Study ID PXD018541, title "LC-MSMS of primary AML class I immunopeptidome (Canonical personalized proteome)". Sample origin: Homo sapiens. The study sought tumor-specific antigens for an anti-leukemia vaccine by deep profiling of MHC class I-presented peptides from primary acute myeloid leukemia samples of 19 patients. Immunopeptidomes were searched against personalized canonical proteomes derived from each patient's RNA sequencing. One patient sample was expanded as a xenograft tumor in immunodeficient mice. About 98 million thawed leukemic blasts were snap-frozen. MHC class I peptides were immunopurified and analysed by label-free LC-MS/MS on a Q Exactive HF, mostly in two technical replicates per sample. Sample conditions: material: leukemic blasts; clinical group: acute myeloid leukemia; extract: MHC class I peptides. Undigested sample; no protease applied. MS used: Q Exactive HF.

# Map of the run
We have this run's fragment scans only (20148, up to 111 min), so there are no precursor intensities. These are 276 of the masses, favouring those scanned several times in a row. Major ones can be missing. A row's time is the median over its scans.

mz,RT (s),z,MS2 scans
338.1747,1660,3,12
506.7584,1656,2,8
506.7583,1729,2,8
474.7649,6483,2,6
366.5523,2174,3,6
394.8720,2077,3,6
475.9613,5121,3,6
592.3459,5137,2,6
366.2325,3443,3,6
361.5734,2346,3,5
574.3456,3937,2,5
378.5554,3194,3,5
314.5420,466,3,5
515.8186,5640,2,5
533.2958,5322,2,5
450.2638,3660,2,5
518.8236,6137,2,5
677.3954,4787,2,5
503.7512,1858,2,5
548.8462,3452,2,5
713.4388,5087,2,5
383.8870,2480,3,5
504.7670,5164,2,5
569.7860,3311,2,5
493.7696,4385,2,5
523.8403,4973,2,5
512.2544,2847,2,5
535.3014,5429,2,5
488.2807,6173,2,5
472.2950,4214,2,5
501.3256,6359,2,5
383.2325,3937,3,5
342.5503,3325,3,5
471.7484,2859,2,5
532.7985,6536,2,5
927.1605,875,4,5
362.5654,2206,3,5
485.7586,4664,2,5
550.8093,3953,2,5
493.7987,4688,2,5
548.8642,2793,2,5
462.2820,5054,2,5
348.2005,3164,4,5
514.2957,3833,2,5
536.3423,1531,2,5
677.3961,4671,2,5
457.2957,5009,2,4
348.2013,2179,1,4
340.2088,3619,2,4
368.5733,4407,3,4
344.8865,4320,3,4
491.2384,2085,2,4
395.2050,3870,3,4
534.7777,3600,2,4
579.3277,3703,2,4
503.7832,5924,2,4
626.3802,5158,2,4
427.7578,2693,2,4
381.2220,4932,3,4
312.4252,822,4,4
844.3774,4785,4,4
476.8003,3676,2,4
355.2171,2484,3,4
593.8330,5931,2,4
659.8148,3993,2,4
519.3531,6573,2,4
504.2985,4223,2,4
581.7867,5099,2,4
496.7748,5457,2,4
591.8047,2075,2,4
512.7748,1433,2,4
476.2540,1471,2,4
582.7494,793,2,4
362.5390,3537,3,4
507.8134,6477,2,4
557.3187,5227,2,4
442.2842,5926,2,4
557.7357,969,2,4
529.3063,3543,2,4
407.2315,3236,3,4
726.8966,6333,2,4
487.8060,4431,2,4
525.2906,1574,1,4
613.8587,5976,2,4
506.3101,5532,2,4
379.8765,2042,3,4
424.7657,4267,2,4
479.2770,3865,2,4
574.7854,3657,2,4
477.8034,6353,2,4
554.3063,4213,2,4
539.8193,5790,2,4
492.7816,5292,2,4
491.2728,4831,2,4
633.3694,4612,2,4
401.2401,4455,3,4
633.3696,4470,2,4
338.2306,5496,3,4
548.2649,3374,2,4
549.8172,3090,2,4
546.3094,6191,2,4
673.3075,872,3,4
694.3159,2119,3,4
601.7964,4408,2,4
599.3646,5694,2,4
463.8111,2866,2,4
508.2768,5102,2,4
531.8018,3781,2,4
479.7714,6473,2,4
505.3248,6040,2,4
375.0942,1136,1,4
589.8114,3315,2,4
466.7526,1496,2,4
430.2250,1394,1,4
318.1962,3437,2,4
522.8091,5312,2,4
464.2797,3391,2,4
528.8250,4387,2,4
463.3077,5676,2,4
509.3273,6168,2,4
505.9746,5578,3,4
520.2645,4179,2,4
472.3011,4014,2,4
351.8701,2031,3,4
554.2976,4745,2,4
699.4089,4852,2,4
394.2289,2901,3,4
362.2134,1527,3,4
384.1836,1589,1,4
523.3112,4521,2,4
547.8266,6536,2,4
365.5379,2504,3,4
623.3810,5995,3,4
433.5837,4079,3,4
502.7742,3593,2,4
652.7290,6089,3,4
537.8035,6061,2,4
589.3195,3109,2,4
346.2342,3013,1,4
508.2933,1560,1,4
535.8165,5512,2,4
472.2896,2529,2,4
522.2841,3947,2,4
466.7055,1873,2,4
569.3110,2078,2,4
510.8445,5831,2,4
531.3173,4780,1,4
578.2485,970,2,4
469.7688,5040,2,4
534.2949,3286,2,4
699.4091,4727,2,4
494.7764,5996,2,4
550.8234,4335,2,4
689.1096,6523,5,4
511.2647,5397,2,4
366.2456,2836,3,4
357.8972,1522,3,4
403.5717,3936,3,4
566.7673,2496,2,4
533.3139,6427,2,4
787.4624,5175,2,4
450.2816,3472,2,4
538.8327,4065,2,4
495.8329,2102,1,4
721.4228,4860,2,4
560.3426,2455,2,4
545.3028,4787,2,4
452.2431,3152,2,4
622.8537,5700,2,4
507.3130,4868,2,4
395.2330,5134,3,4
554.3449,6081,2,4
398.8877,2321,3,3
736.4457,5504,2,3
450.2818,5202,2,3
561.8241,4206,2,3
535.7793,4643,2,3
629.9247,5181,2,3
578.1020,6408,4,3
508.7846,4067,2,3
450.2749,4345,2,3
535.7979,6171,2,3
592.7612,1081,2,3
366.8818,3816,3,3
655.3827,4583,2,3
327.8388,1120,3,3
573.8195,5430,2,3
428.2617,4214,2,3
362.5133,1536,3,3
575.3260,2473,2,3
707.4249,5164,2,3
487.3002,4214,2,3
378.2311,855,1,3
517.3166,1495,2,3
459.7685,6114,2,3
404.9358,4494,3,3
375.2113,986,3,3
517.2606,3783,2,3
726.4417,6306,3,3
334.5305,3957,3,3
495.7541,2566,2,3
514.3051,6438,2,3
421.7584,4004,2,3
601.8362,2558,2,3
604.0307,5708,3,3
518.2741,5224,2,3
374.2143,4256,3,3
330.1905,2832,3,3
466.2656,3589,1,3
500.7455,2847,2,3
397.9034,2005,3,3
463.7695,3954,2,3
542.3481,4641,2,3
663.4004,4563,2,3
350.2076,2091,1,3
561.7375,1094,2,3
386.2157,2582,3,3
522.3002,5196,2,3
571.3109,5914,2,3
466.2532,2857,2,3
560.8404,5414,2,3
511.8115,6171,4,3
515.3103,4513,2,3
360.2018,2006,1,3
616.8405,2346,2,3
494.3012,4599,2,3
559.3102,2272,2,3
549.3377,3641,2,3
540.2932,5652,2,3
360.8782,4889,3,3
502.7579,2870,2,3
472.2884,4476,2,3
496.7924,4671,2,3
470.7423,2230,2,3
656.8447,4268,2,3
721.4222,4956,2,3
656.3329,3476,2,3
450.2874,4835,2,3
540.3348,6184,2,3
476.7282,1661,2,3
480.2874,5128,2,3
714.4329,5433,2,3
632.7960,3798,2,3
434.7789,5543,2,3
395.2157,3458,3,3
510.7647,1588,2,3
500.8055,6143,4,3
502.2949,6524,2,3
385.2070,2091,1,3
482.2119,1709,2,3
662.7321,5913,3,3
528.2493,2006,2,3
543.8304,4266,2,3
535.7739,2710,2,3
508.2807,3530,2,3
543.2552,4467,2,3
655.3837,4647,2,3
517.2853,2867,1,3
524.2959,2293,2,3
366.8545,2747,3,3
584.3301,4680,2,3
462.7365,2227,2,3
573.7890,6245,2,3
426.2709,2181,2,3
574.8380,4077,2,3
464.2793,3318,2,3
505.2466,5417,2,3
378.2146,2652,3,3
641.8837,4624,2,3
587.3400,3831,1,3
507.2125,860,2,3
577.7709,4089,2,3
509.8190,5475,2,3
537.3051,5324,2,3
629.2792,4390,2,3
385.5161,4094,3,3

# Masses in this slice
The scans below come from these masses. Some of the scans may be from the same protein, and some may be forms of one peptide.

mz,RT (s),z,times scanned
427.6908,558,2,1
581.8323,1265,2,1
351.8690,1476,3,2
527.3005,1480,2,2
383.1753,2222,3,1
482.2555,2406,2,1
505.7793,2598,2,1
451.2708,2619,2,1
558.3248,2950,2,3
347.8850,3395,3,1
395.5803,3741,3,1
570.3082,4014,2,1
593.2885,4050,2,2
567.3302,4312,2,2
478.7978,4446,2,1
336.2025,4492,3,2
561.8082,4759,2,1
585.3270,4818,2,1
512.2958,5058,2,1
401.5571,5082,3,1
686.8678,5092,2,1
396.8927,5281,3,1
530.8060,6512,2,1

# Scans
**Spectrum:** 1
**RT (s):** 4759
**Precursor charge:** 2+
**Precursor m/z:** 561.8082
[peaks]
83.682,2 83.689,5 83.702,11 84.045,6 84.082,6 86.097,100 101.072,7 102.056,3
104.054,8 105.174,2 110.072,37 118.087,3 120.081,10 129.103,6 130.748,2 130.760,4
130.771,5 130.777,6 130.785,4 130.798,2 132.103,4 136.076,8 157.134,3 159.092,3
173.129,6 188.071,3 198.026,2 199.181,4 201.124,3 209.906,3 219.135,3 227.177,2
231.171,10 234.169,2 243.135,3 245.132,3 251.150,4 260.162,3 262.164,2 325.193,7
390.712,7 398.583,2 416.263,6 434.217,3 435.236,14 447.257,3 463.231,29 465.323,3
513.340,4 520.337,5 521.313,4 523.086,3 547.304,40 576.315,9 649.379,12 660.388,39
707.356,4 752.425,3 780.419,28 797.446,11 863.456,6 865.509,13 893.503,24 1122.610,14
Putative peptide: [Gln->pyro-Glu]-QTLHLMRQL - very strong, 99%
Labelled peaks: {"84.045": "a1", "86.097": "imm L/I", "101.072": "imm Q", "104.054": "imm M", "110.072": "imm H", "132.103": "y1", "243.135": "y2-NH3", "245.132": "int. LM", "251.150": "int. LH", "260.162": "y2", "390.712": "y6-NH3++", "416.263": "y3", "435.236": "a4", "447.257": "y7-NH3++", "463.231": "b4", "547.304": "y4", "576.315": "b5", "660.388": "y5", "707.356": "b6", "780.419": "y6-NH3", "797.446": "y6", "863.456": "b7", "893.503": "y7-NH3", "1122.610": "precursor"}

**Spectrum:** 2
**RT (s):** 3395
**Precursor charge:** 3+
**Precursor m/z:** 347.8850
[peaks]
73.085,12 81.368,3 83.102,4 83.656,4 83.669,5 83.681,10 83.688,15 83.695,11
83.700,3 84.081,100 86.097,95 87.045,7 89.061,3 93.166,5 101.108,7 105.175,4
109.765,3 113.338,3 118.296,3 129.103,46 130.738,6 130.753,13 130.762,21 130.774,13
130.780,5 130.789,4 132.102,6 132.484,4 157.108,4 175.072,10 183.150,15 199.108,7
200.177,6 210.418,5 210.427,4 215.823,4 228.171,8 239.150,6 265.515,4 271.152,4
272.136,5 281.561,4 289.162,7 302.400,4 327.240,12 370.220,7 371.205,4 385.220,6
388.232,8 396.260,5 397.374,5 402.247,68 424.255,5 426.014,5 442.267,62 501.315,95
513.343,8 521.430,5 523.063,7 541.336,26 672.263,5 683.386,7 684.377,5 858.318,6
Putative peptide: KVVDVVRNL - very strong, 99%
Labelled peaks: {"84.081": "imm K-NH3", "86.097": "imm L/I", "101.108": "a1", "132.102": "y1", "200.177": "a2", "228.171": "b2", "271.152": "int. RN", "327.240": "b3", "370.220": "int. VRN", "385.220": "y3-NH3", "402.247": "y3", "424.255": "b4-H2O", "442.267": "b4", "501.315": "y4", "513.343": "a5", "541.336": "b5"}

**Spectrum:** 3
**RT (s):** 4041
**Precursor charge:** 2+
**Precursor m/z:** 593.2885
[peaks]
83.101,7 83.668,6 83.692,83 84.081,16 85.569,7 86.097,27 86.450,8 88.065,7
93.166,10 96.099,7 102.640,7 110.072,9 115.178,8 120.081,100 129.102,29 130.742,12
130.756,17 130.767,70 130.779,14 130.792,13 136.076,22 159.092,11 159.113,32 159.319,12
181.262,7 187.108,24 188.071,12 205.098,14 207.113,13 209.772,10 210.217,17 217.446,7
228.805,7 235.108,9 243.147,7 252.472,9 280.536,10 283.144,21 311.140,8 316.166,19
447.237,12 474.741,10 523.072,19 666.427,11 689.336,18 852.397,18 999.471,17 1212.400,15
Putative peptide: VSFYNQNKW - very strong, 99%
Labelled peaks: {"84.081": "imm K-NH3", "120.081": "imm F", "136.076": "imm Y", "159.092": "imm W", "159.113": "a2", "187.108": "b2", "205.098": "y1", "316.166": "b3-H2O", "447.237": "y3", "689.336": "y5", "852.397": "y6", "999.471": "y7"}

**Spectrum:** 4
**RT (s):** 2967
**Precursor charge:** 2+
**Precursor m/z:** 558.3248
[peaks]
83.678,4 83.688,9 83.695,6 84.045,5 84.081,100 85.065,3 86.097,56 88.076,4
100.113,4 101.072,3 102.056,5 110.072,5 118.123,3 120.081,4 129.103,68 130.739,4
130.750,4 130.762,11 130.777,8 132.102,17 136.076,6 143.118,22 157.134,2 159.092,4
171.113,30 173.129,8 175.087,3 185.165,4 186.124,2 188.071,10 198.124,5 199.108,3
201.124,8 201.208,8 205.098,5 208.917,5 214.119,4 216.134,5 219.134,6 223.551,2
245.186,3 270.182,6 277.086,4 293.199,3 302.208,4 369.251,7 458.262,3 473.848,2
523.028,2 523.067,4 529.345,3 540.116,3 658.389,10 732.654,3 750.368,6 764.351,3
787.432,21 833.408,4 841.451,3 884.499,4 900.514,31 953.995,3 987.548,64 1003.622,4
Putative peptide: KSIEERQLL - very strong, 99%
Labelled peaks: {"84.045": "imm E-H2O", "84.081": "imm K-NH3", "86.097": "imm L/I", "101.072": "imm Q", "102.056": "imm E", "132.102": "y1", "198.124": "b2-H2O", "199.108": "b2-NH3", "216.134": "b2", "245.186": "y2", "458.262": "b4", "529.345": "y4", "658.389": "y5", "787.432": "y6", "900.514": "y7", "987.548": "y8"}

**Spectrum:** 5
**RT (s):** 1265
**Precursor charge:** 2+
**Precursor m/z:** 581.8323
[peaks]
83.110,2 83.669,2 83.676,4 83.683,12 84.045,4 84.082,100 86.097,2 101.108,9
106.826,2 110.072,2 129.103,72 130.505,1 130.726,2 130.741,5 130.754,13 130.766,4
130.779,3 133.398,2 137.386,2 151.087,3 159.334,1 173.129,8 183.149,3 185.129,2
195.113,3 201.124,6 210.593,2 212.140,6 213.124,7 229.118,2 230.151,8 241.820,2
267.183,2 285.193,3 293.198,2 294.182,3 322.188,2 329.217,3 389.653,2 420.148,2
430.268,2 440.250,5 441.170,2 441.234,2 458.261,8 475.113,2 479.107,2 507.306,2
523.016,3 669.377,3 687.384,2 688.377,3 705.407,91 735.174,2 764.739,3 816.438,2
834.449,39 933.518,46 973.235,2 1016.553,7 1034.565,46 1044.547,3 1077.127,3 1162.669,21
Putative peptide: KTVEPTGKRF - very strong, 99%
Labelled peaks: {"84.045": "imm E-H2O", "84.082": "imm K-NH3", "101.108": "a1", "173.129": "int. TV-CO", "201.124": "int. TV", "212.140": "b2-H2O", "213.124": "b2-NH3", "229.118": "int. VE", "230.151": "b2", "322.188": "y2", "329.217": "b3", "430.268": "a4", "440.250": "b4-H2O", "441.234": "b4-NH3", "458.261": "b4", "507.306": "y4", "688.377": "y6-NH3", "705.407": "y6", "816.438": "y7-H2O", "834.449": "y7", "933.518": "y8", "1016.553": "y9-H2O", "1034.565": "y9", "1162.669": "precursor"}

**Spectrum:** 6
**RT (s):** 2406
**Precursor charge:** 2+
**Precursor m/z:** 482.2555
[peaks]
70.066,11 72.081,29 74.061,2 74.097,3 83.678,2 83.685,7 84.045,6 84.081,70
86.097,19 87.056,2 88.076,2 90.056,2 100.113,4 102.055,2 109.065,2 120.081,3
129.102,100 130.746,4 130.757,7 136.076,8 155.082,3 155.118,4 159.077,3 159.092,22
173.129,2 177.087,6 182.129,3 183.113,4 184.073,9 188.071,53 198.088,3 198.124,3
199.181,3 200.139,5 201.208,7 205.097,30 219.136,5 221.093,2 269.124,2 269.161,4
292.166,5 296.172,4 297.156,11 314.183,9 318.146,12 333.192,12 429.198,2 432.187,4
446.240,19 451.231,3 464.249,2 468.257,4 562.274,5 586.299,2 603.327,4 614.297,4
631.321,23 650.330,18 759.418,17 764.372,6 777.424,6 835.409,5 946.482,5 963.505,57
Putative peptide: KANPGYKW - very strong, 98%
Labelled peaks: {"70.066": "imm P", "84.081": "imm K-NH3", "87.056": "imm N", "136.076": "imm Y", "159.092": "imm W", "182.129": "b2-H2O", "183.113": "b2-NH3", "200.139": "b2", "205.097": "y1", "269.124": "int. NPG", "296.172": "b3-H2O", "297.156": "b3-NH3", "314.183": "b3", "318.146": "int. PGY", "333.192": "y2", "432.187": "int. NPGY", "446.240": "int. PGYK", "451.231": "b5-NH3", "468.257": "b5", "603.327": "a6", "614.297": "b6-NH3", "631.321": "b6", "650.330": "y5", "759.418": "b7", "764.372": "y6", "835.409": "y7", "963.505": "precursor"}

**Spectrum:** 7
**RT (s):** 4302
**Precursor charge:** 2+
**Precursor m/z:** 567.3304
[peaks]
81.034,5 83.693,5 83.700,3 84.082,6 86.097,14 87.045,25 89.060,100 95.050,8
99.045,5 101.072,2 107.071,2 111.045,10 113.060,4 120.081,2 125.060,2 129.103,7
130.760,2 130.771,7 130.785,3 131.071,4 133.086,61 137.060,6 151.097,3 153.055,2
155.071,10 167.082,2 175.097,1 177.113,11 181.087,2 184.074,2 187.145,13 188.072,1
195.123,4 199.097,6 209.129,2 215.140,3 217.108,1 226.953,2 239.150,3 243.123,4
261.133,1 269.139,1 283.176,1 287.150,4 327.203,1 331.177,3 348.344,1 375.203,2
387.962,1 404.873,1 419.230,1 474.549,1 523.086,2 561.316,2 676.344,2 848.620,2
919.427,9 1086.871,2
Putative peptide: no peptide assigned

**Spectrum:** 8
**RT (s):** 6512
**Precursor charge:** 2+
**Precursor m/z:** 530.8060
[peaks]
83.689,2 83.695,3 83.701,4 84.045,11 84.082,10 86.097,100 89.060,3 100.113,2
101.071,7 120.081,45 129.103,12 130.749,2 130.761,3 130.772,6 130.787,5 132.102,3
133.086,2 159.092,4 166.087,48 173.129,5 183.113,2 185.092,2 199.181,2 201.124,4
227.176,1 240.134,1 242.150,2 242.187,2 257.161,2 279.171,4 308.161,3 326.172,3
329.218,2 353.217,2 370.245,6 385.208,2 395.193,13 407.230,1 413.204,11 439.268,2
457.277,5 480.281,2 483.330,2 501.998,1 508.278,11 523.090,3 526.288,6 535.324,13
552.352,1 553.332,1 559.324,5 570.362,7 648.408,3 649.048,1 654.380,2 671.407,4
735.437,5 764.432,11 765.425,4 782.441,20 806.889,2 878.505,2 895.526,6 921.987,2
Putative peptide: [Gln->pyro-Glu]-QTLSLKQLF - very strong, 99%
Labelled peaks: {"84.045": "a1", "84.082": "imm K-NH3", "86.097": "imm L/I", "101.071": "imm Q", "120.081": "imm F", "166.087": "y1", "173.129": "int. LS-CO", "183.113": "int. LS-H2O", "185.092": "a2", "201.124": "int. LS", "242.150": "int. QL", "242.187": "int. LK", "257.161": "int. KQ", "279.171": "y2", "308.161": "b3-H2O", "326.172": "b3", "329.218": "int. SLK", "370.245": "int. LKQ", "385.208": "a4", "395.193": "b4-H2O", "407.230": "y3", "413.204": "b4", "457.277": "int. SLKQ", "483.330": "int. LKQL", "508.278": "b5-H2O", "526.288": "b5", "535.324": "y4", "648.408": "y5", "654.380": "b6", "735.437": "y6", "764.432": "b7-H2O", "782.441": "b7", "878.505": "b8-NH3", "895.526": "b8"}

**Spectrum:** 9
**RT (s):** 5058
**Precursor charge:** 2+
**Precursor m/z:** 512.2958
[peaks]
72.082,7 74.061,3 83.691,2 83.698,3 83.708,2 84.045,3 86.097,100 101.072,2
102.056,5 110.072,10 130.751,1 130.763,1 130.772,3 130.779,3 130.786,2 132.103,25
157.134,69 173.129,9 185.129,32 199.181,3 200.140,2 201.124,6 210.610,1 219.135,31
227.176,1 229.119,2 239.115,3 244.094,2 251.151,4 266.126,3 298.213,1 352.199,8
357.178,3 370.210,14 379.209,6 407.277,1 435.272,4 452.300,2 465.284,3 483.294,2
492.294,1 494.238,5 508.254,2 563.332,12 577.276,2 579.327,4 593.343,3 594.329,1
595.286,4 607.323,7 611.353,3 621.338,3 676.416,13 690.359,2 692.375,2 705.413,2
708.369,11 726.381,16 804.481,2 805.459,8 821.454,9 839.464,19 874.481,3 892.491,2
Putative peptide: ALLHQLESL - strong, 90% / ALLDQLHTL - very weak, 10%
The evidence is split between these peptides.
Labelled peaks (first sequence): {"84.045": "imm E-H2O", "86.097": "imm L/I", "101.072": "imm Q", "102.056": "imm E", "110.072": "imm H", "132.103": "y1", "157.134": "a2", "185.129": "b2", "199.181": "int. LL-CO", "201.124": "y2-H2O", "219.135": "y2", "227.176": "int. LL", "251.151": "int. LH", "266.126": "int. HQ", "298.213": "b3", "379.209": "int. LHQ", "407.277": "a4", "435.272": "b4", "492.294": "int. LLHQ", "508.254": "int. HQLE", "563.332": "b5", "676.416": "b6", "708.369": "y6-H2O", "726.381": "y6", "805.459": "b7", "821.454": "y7-H2O", "839.464": "y7", "874.481": "b8-H2O", "892.491": "b8"}

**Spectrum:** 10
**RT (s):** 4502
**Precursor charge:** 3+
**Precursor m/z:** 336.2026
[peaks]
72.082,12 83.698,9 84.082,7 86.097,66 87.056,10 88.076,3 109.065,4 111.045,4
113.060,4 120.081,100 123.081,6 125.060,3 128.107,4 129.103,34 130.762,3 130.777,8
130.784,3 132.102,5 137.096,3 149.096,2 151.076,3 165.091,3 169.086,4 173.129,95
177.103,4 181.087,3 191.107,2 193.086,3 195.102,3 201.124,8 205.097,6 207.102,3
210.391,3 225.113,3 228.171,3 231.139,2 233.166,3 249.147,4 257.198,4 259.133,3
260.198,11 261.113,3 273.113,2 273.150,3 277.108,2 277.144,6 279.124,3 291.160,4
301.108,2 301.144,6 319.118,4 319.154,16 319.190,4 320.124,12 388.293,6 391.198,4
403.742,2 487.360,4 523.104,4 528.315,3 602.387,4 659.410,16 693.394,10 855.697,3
Putative peptide: SLFGDVKKL - very strong, 99%
Labelled peaks: {"72.082": "imm V", "84.082": "imm K-NH3", "86.097": "imm L/I", "120.081": "imm F", "132.102": "y1", "173.129": "a2", "177.103": "int. FG-CO", "201.124": "b2", "205.097": "int. FG", "228.171": "int. VK", "257.198": "int. KK", "260.198": "y2", "320.124": "int. FGD", "388.293": "y3", "403.742": "y7++", "487.360": "y4", "602.387": "y5", "659.410": "y6"}

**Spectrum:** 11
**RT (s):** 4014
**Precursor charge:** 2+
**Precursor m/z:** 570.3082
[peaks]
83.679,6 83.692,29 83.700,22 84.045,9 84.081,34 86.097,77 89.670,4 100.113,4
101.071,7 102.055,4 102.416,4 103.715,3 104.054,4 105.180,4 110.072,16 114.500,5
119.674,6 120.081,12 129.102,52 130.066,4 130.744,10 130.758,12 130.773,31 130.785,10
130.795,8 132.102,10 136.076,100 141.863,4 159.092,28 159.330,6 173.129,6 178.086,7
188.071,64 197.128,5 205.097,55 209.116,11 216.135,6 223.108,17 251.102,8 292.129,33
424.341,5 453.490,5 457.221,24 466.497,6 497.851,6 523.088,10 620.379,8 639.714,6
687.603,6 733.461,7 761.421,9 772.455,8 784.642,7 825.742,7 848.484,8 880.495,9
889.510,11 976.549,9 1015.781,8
Putative peptide: YSKKLLDSW - very strong, 99%
Labelled peaks: {"84.081": "imm K-NH3", "86.097": "imm L/I", "136.076": "imm Y", "159.092": "imm W", "205.097": "y1", "216.135": "int. SK", "223.108": "a2", "251.102": "b2", "292.129": "y2", "620.379": "b5", "733.461": "b6", "761.421": "y6", "848.484": "b7", "889.510": "y7", "976.549": "y8"}

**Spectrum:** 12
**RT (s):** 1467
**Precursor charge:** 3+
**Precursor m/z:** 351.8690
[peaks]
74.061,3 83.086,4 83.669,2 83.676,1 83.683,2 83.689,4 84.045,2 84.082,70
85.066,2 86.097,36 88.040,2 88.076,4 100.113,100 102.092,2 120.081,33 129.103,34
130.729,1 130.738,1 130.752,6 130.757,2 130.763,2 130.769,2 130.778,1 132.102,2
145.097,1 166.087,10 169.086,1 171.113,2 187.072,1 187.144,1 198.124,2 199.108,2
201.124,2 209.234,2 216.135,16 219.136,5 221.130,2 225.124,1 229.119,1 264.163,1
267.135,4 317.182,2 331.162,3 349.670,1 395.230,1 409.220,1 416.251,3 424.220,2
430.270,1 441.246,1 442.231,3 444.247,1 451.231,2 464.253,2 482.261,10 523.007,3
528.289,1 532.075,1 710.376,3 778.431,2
Putative peptide: KSKDISKTF - very strong, 99%
Labelled peaks: {"74.061": "imm T", "84.082": "imm K-NH3", "86.097": "imm L/I", "88.040": "imm D", "120.081": "imm F", "166.087": "y1", "198.124": "b2-H2O", "199.108": "b2-NH3", "216.135": "b2", "221.130": "b4-H2O++", "267.135": "y2", "317.182": "int. SKT", "331.162": "int. SKD", "395.230": "y3", "430.270": "int. ISKT", "441.246": "b4-H2O", "442.231": "b4-NH3", "444.247": "int. SKDI", "464.253": "y4-H2O", "482.261": "y4", "710.376": "y6"}

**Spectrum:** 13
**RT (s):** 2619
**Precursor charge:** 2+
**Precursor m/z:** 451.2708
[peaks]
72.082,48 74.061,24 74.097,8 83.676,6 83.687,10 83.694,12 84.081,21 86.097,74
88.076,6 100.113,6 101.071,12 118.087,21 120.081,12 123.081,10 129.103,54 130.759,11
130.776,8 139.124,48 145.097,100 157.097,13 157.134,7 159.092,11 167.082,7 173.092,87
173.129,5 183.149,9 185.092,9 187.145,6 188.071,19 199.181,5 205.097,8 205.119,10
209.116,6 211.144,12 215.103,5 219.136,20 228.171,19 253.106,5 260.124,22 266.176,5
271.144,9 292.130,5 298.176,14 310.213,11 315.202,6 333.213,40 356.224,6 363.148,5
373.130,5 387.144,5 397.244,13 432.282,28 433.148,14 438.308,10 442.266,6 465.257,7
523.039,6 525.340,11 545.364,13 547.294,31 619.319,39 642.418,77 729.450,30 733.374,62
Putative peptide: TASPLVKSV - very strong, 99%
Labelled peaks: {"72.082": "imm V", "74.061": "a1", "84.081": "imm K-NH3", "86.097": "imm L/I", "118.087": "y1", "145.097": "a2", "157.097": "int. SP-CO", "167.082": "int. SP-H2O", "173.092": "b2", "183.149": "int. PL-CO", "185.092": "int. SP", "205.119": "y2", "211.144": "int. PL", "228.171": "int. VK", "260.124": "b3", "298.176": "int. SPL", "310.213": "int. PLV", "315.202": "y3-H2O", "333.213": "y3", "356.224": "y7-H2O++", "397.244": "int. SPLV", "432.282": "y4", "438.308": "int. PLVK", "442.266": "precursor-H2O++", "525.340": "int. PLVKS", "545.364": "y5", "642.418": "y6", "729.450": "y7"}

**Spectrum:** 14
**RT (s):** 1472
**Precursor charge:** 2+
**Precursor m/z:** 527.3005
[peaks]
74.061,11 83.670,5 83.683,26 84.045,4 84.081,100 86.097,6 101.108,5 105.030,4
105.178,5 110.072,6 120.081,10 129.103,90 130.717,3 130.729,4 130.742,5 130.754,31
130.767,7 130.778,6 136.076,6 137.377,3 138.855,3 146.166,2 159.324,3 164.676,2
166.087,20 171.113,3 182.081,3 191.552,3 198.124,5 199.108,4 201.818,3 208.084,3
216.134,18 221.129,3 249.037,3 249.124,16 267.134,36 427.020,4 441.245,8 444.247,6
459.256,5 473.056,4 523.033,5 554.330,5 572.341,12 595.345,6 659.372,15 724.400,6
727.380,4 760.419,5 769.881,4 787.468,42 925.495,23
Same neutral mass as scan 12, at another charge and at about the same time. Shared peaks include that scan's b2, y1 and y2.
Putative peptide: KSKDISKTF - very strong, 99%
Labelled peaks: {"74.061": "imm T", "84.081": "imm K-NH3", "86.097": "imm L/I", "101.108": "a1", "120.081": "imm F", "166.087": "y1", "198.124": "b2-H2O", "199.108": "b2-NH3", "216.134": "b2", "221.129": "b4-H2O++", "249.124": "y2-H2O", "267.134": "y2", "441.245": "b4-H2O", "444.247": "int. SKDI", "459.256": "b4", "554.330": "b5-H2O", "572.341": "b5", "595.345": "y5", "659.372": "b6", "787.468": "b7", "925.495": "y8"}

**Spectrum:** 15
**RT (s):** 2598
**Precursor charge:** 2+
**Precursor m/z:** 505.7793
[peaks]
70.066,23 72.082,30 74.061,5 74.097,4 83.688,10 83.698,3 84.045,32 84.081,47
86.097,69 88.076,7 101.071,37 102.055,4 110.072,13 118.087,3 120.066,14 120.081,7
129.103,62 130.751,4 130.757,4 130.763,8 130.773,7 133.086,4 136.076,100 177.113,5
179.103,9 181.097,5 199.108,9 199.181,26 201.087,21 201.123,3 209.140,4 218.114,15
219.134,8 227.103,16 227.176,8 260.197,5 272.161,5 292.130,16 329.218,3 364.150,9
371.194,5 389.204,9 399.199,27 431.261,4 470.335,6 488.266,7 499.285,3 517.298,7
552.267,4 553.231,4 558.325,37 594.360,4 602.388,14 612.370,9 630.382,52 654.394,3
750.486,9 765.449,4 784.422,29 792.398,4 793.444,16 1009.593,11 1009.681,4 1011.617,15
Putative peptide: KISSTLYQA - very strong, 99%
Labelled peaks: {"74.061": "imm T", "84.045": "imm Q-NH3", "84.081": "imm K-NH3", "86.097": "imm L/I", "101.071": "imm Q", "136.076": "imm Y", "201.087": "y2-NH3", "218.114": "y2", "329.218": "b3", "364.150": "y3-NH3", "389.204": "int. ISST", "499.285": "b5-H2O", "517.298": "b5", "602.388": "a6", "612.370": "b6-H2O", "630.382": "b6", "765.449": "a7", "793.444": "b7"}

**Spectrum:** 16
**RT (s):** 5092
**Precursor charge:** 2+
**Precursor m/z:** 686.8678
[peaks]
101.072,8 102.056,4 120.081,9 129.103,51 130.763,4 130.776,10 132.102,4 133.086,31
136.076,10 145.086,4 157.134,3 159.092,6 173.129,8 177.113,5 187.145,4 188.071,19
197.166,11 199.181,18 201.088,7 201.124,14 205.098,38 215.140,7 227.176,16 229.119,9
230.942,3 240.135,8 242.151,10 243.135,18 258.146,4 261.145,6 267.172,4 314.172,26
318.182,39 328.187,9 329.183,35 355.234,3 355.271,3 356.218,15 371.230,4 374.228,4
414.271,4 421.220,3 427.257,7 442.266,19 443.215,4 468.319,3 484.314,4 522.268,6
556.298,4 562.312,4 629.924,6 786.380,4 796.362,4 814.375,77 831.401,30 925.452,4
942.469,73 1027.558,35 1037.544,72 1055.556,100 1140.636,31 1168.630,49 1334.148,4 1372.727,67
Putative peptide: RTYTYEKLLW - very strong, 99%
Labelled peaks: {"102.056": "imm E", "136.076": "imm Y", "159.092": "imm W", "199.181": "int. LL-CO", "205.098": "y1", "227.176": "int. LL", "240.135": "int. EK-H2O", "258.146": "int. EK", "318.182": "y2", "355.271": "int. KLL", "371.230": "int. EKL", "421.220": "b3", "484.314": "int. EKLL", "522.268": "b4", "786.380": "a6", "796.362": "b6-H2O", "814.375": "b6", "925.452": "b7-NH3", "942.469": "b7", "1027.558": "a8", "1037.544": "b8-H2O", "1055.556": "b8", "1140.636": "a9", "1168.630": "b9", "1372.727": "precursor"}

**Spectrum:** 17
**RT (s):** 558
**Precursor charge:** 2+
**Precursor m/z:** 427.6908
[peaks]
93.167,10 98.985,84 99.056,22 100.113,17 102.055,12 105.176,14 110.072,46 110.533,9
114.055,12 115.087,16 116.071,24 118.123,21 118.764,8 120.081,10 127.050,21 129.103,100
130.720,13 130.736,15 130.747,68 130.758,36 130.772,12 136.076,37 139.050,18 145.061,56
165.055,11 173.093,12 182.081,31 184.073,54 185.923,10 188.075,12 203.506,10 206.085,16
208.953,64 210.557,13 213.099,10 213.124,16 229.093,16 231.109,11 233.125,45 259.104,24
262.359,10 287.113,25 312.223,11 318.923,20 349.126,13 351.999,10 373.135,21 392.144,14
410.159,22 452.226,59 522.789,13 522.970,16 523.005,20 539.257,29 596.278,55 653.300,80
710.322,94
Putative peptide: GSGGGSGGRY - very strong, 99%
Labelled peaks: {"127.050": "b2-H2O", "136.076": "imm Y", "145.061": "b2", "182.081": "y1", "184.073": "b3-H2O", "231.109": "a4", "259.104": "b4", "452.226": "y4", "539.257": "y5", "596.278": "y6", "653.300": "y7", "710.322": "y8"}

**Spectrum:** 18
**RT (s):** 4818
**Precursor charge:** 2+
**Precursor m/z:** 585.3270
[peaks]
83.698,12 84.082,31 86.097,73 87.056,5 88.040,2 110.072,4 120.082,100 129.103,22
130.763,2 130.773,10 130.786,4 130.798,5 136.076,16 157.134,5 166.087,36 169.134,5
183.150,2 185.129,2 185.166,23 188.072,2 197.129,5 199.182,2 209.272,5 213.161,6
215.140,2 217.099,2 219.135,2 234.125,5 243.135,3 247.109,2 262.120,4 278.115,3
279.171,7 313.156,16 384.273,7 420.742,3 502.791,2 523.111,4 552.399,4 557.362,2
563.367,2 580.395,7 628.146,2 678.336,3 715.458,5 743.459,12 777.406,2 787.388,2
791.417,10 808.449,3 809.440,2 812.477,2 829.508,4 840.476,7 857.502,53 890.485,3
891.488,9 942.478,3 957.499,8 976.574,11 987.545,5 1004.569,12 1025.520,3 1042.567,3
Putative peptide: KVRPVYNFF - very strong, 99%
Labelled peaks: {"84.082": "imm K-NH3", "87.056": "imm N", "120.082": "imm F", "136.076": "imm Y", "166.087": "y1", "169.134": "int. PV-CO", "197.129": "int. PV", "234.125": "int. NF-CO", "262.120": "int. NF", "278.115": "int. YN", "313.156": "y2", "384.273": "b3", "420.742": "b7-NH3++", "502.791": "b8++", "552.399": "a5", "563.367": "b5-NH3", "580.395": "b5", "743.459": "b6", "829.508": "a7", "840.476": "b7-NH3", "857.502": "b7", "942.478": "y7", "976.574": "a8", "987.545": "b8-NH3", "1004.569": "b8"}

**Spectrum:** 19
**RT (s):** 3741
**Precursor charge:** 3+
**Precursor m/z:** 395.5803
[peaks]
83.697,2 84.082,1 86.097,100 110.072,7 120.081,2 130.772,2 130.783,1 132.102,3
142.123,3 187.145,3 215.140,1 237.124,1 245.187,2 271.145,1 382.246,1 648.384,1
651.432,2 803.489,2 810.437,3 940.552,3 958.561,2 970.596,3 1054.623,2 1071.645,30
Putative peptide: ITYRLRHLL - very strong, 99%
Labelled peaks: {"86.097": "imm L/I", "110.072": "imm H", "132.102": "y1", "187.145": "a2", "215.140": "b2", "245.187": "y2", "382.246": "y3", "651.432": "y5", "803.489": "b6", "940.552": "b7", "970.596": "y7", "1054.623": "y8-NH3", "1071.645": "y8"}

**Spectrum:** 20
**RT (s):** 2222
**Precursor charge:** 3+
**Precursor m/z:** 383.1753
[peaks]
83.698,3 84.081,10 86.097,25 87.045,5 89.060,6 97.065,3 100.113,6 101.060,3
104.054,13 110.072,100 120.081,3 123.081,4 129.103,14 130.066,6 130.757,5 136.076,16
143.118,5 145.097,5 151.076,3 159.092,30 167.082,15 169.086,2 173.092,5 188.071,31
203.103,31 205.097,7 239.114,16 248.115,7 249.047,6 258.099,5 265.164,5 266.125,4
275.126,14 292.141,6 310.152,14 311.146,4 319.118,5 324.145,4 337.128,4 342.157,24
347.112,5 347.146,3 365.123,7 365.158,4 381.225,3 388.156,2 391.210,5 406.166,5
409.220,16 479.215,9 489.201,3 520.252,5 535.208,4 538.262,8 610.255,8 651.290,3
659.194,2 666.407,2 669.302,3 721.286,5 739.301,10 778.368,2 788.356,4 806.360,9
Putative peptide: HTAVEMHHW - very strong, 99%
Labelled peaks: {"104.054": "imm M", "110.072": "imm H", "145.097": "int. TA-CO", "159.092": "imm W", "173.092": "int. TA", "205.097": "y1", "239.114": "b2", "275.126": "int. HH", "292.141": "b3-H2O", "310.152": "b3", "324.145": "y2-H2O", "342.157": "y2", "381.225": "a4", "391.210": "b4-H2O", "406.166": "int. MHH", "409.220": "b4", "479.215": "y3", "520.252": "b5-H2O", "535.208": "int. EMHH", "538.262": "b5", "610.255": "y4", "651.290": "b6-H2O", "669.302": "b6", "721.286": "y5-H2O", "739.301": "y5", "778.368": "a7", "788.356": "b7-H2O", "806.360": "b7"}

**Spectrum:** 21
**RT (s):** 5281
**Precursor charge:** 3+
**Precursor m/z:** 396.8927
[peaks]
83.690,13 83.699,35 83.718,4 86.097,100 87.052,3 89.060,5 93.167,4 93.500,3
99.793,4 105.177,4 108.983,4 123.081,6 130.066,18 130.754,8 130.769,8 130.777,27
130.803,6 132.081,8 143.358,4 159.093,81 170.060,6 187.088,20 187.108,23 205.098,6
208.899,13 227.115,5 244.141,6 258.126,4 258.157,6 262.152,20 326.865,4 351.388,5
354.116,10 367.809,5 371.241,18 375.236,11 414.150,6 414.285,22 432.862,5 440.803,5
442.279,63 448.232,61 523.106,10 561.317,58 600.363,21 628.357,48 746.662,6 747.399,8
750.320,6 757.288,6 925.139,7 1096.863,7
Putative peptide: RTLAWISRW - very strong, 99%
Labelled peaks: {"86.097": "imm L/I", "159.093": "imm W", "187.088": "y1-H2O", "205.098": "y1", "244.141": "int. SR", "258.126": "int. AW", "258.157": "b2", "371.241": "b3", "414.285": "a4", "442.279": "b4", "448.232": "y3", "561.317": "y4", "600.363": "a5", "628.357": "b5", "747.399": "y5"}

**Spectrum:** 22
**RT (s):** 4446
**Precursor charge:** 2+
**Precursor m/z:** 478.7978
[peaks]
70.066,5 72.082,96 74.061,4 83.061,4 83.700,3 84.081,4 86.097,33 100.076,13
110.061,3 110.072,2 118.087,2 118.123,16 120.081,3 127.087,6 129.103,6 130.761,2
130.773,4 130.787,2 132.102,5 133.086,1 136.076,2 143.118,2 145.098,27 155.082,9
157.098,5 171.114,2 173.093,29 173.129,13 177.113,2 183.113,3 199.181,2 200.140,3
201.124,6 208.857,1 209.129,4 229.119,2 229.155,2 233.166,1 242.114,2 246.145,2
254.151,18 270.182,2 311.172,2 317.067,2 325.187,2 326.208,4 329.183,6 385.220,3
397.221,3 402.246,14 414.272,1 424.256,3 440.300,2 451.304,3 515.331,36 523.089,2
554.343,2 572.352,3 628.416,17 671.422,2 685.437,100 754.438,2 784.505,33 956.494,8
Putative peptide: ATVGLIRNL - very strong, 99%
Labelled peaks: {"72.082": "imm V", "74.061": "imm T", "86.097": "imm L/I", "129.103": "int. VG-CO", "132.102": "y1", "143.118": "int. GL-CO", "145.098": "a2", "155.082": "b2-H2O", "157.098": "int. VG", "171.114": "int. GL", "173.093": "b2", "173.129": "int. TV-CO", "183.113": "int. TV-H2O", "201.124": "int. TV", "229.119": "y2-NH3", "246.145": "y2", "254.151": "b3-H2O", "270.182": "int. VGL", "311.172": "b4-H2O", "329.183": "b4", "385.220": "y3-NH3", "402.246": "y3", "424.256": "b5-H2O", "440.300": "int. GLIR", "515.331": "y4", "628.416": "y5", "685.437": "y6", "784.505": "y7"}

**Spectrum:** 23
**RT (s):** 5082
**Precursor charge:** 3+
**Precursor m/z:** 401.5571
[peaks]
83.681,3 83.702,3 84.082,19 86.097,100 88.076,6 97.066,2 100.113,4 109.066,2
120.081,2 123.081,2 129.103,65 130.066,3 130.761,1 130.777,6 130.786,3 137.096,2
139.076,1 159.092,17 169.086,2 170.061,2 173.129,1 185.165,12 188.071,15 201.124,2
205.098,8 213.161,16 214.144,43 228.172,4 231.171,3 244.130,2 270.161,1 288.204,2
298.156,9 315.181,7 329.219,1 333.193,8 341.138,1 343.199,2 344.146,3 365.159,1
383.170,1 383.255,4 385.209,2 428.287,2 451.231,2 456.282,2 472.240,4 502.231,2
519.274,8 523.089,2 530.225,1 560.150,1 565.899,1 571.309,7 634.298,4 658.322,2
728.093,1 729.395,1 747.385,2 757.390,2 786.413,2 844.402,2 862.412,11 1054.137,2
Putative peptide: IVKDLDWKW - very strong, 99%
Labelled peaks: {"84.082": "imm K-NH3", "86.097": "imm L/I", "159.092": "imm W", "185.165": "a2", "205.098": "y1", "213.161": "b2", "228.172": "int. VK", "244.130": "int. KD", "315.181": "y2-H2O", "333.193": "y2", "343.199": "int. VKD", "344.146": "int. DLD", "428.287": "a4", "456.282": "b4", "472.240": "int. KDLD", "519.274": "y3", "530.225": "int. DLDW", "634.298": "y4", "747.385": "y5", "844.402": "y6-H2O", "862.412": "y6"}

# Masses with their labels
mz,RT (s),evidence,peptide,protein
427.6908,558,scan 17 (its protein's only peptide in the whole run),GSGGGSGGRY,"KRT2 (or a close relative), a contaminant (rests on one peptide)"
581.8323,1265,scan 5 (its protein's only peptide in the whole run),KTVEPTGKRF,RO60 (rests on one peptide)
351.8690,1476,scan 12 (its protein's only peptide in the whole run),KSKDISKTF,PLS1 (rests on one peptide)
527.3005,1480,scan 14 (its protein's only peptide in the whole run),KSKDISKTF,PLS1 (rests on one peptide)
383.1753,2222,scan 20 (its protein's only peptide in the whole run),HTAVEMHHW,NTRK1 (rests on one peptide)
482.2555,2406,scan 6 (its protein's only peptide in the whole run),KANPGYKW,BBX (rests on one peptide)
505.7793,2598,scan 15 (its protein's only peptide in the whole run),KISSTLYQA,KRTCAP2 (rests on one peptide)
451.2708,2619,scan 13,TASPLVKSV,ARHGAP11A
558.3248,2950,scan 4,KSIEERQLL,TRIM24
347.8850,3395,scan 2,KVVDVVRNL,MX1
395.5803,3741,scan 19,ITYRLRHLL,TRIM24
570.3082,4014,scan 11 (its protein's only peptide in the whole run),YSKKLLDSW,JAGN1 (rests on one peptide)
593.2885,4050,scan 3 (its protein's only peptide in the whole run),VSFYNQNKW,ESCO2 (rests on one peptide)
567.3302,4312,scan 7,unassigned,-
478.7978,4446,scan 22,ATVGLIRNL,CTNNB1
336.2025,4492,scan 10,SLFGDVKKL,MAGED2
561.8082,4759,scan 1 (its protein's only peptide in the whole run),[Gln->pyro-Glu]-QTLHLMRQL,RIOK3 (rests on one peptide)
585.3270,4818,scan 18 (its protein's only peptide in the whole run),KVRPVYNFF,DGCR8 (rests on one peptide)
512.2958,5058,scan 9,ALLHQLESL,TRIM24
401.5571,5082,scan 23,IVKDLDWKW,DEGS1
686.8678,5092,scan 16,RTYTYEKLLW,CTNNB1
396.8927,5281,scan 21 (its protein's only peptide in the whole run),RTLAWISRW,LGALS12 (rests on one peptide)
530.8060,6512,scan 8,[Gln->pyro-Glu]-QTLSLKQLF,SMC3

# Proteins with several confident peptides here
- Scans 4, 9 and 19: 3 peptides of Transcription intermediary factor 1-alpha (TRIM24, O15164). These scans cover residues 326-334, 382-390 and 1041-1049 of its 1050 residues.
- Scans 16 and 22: 2 peptides of Catenin beta-1 (CTNNB1, P35222). These scans cover residues 329-338 and 509-517 of its 781 residues.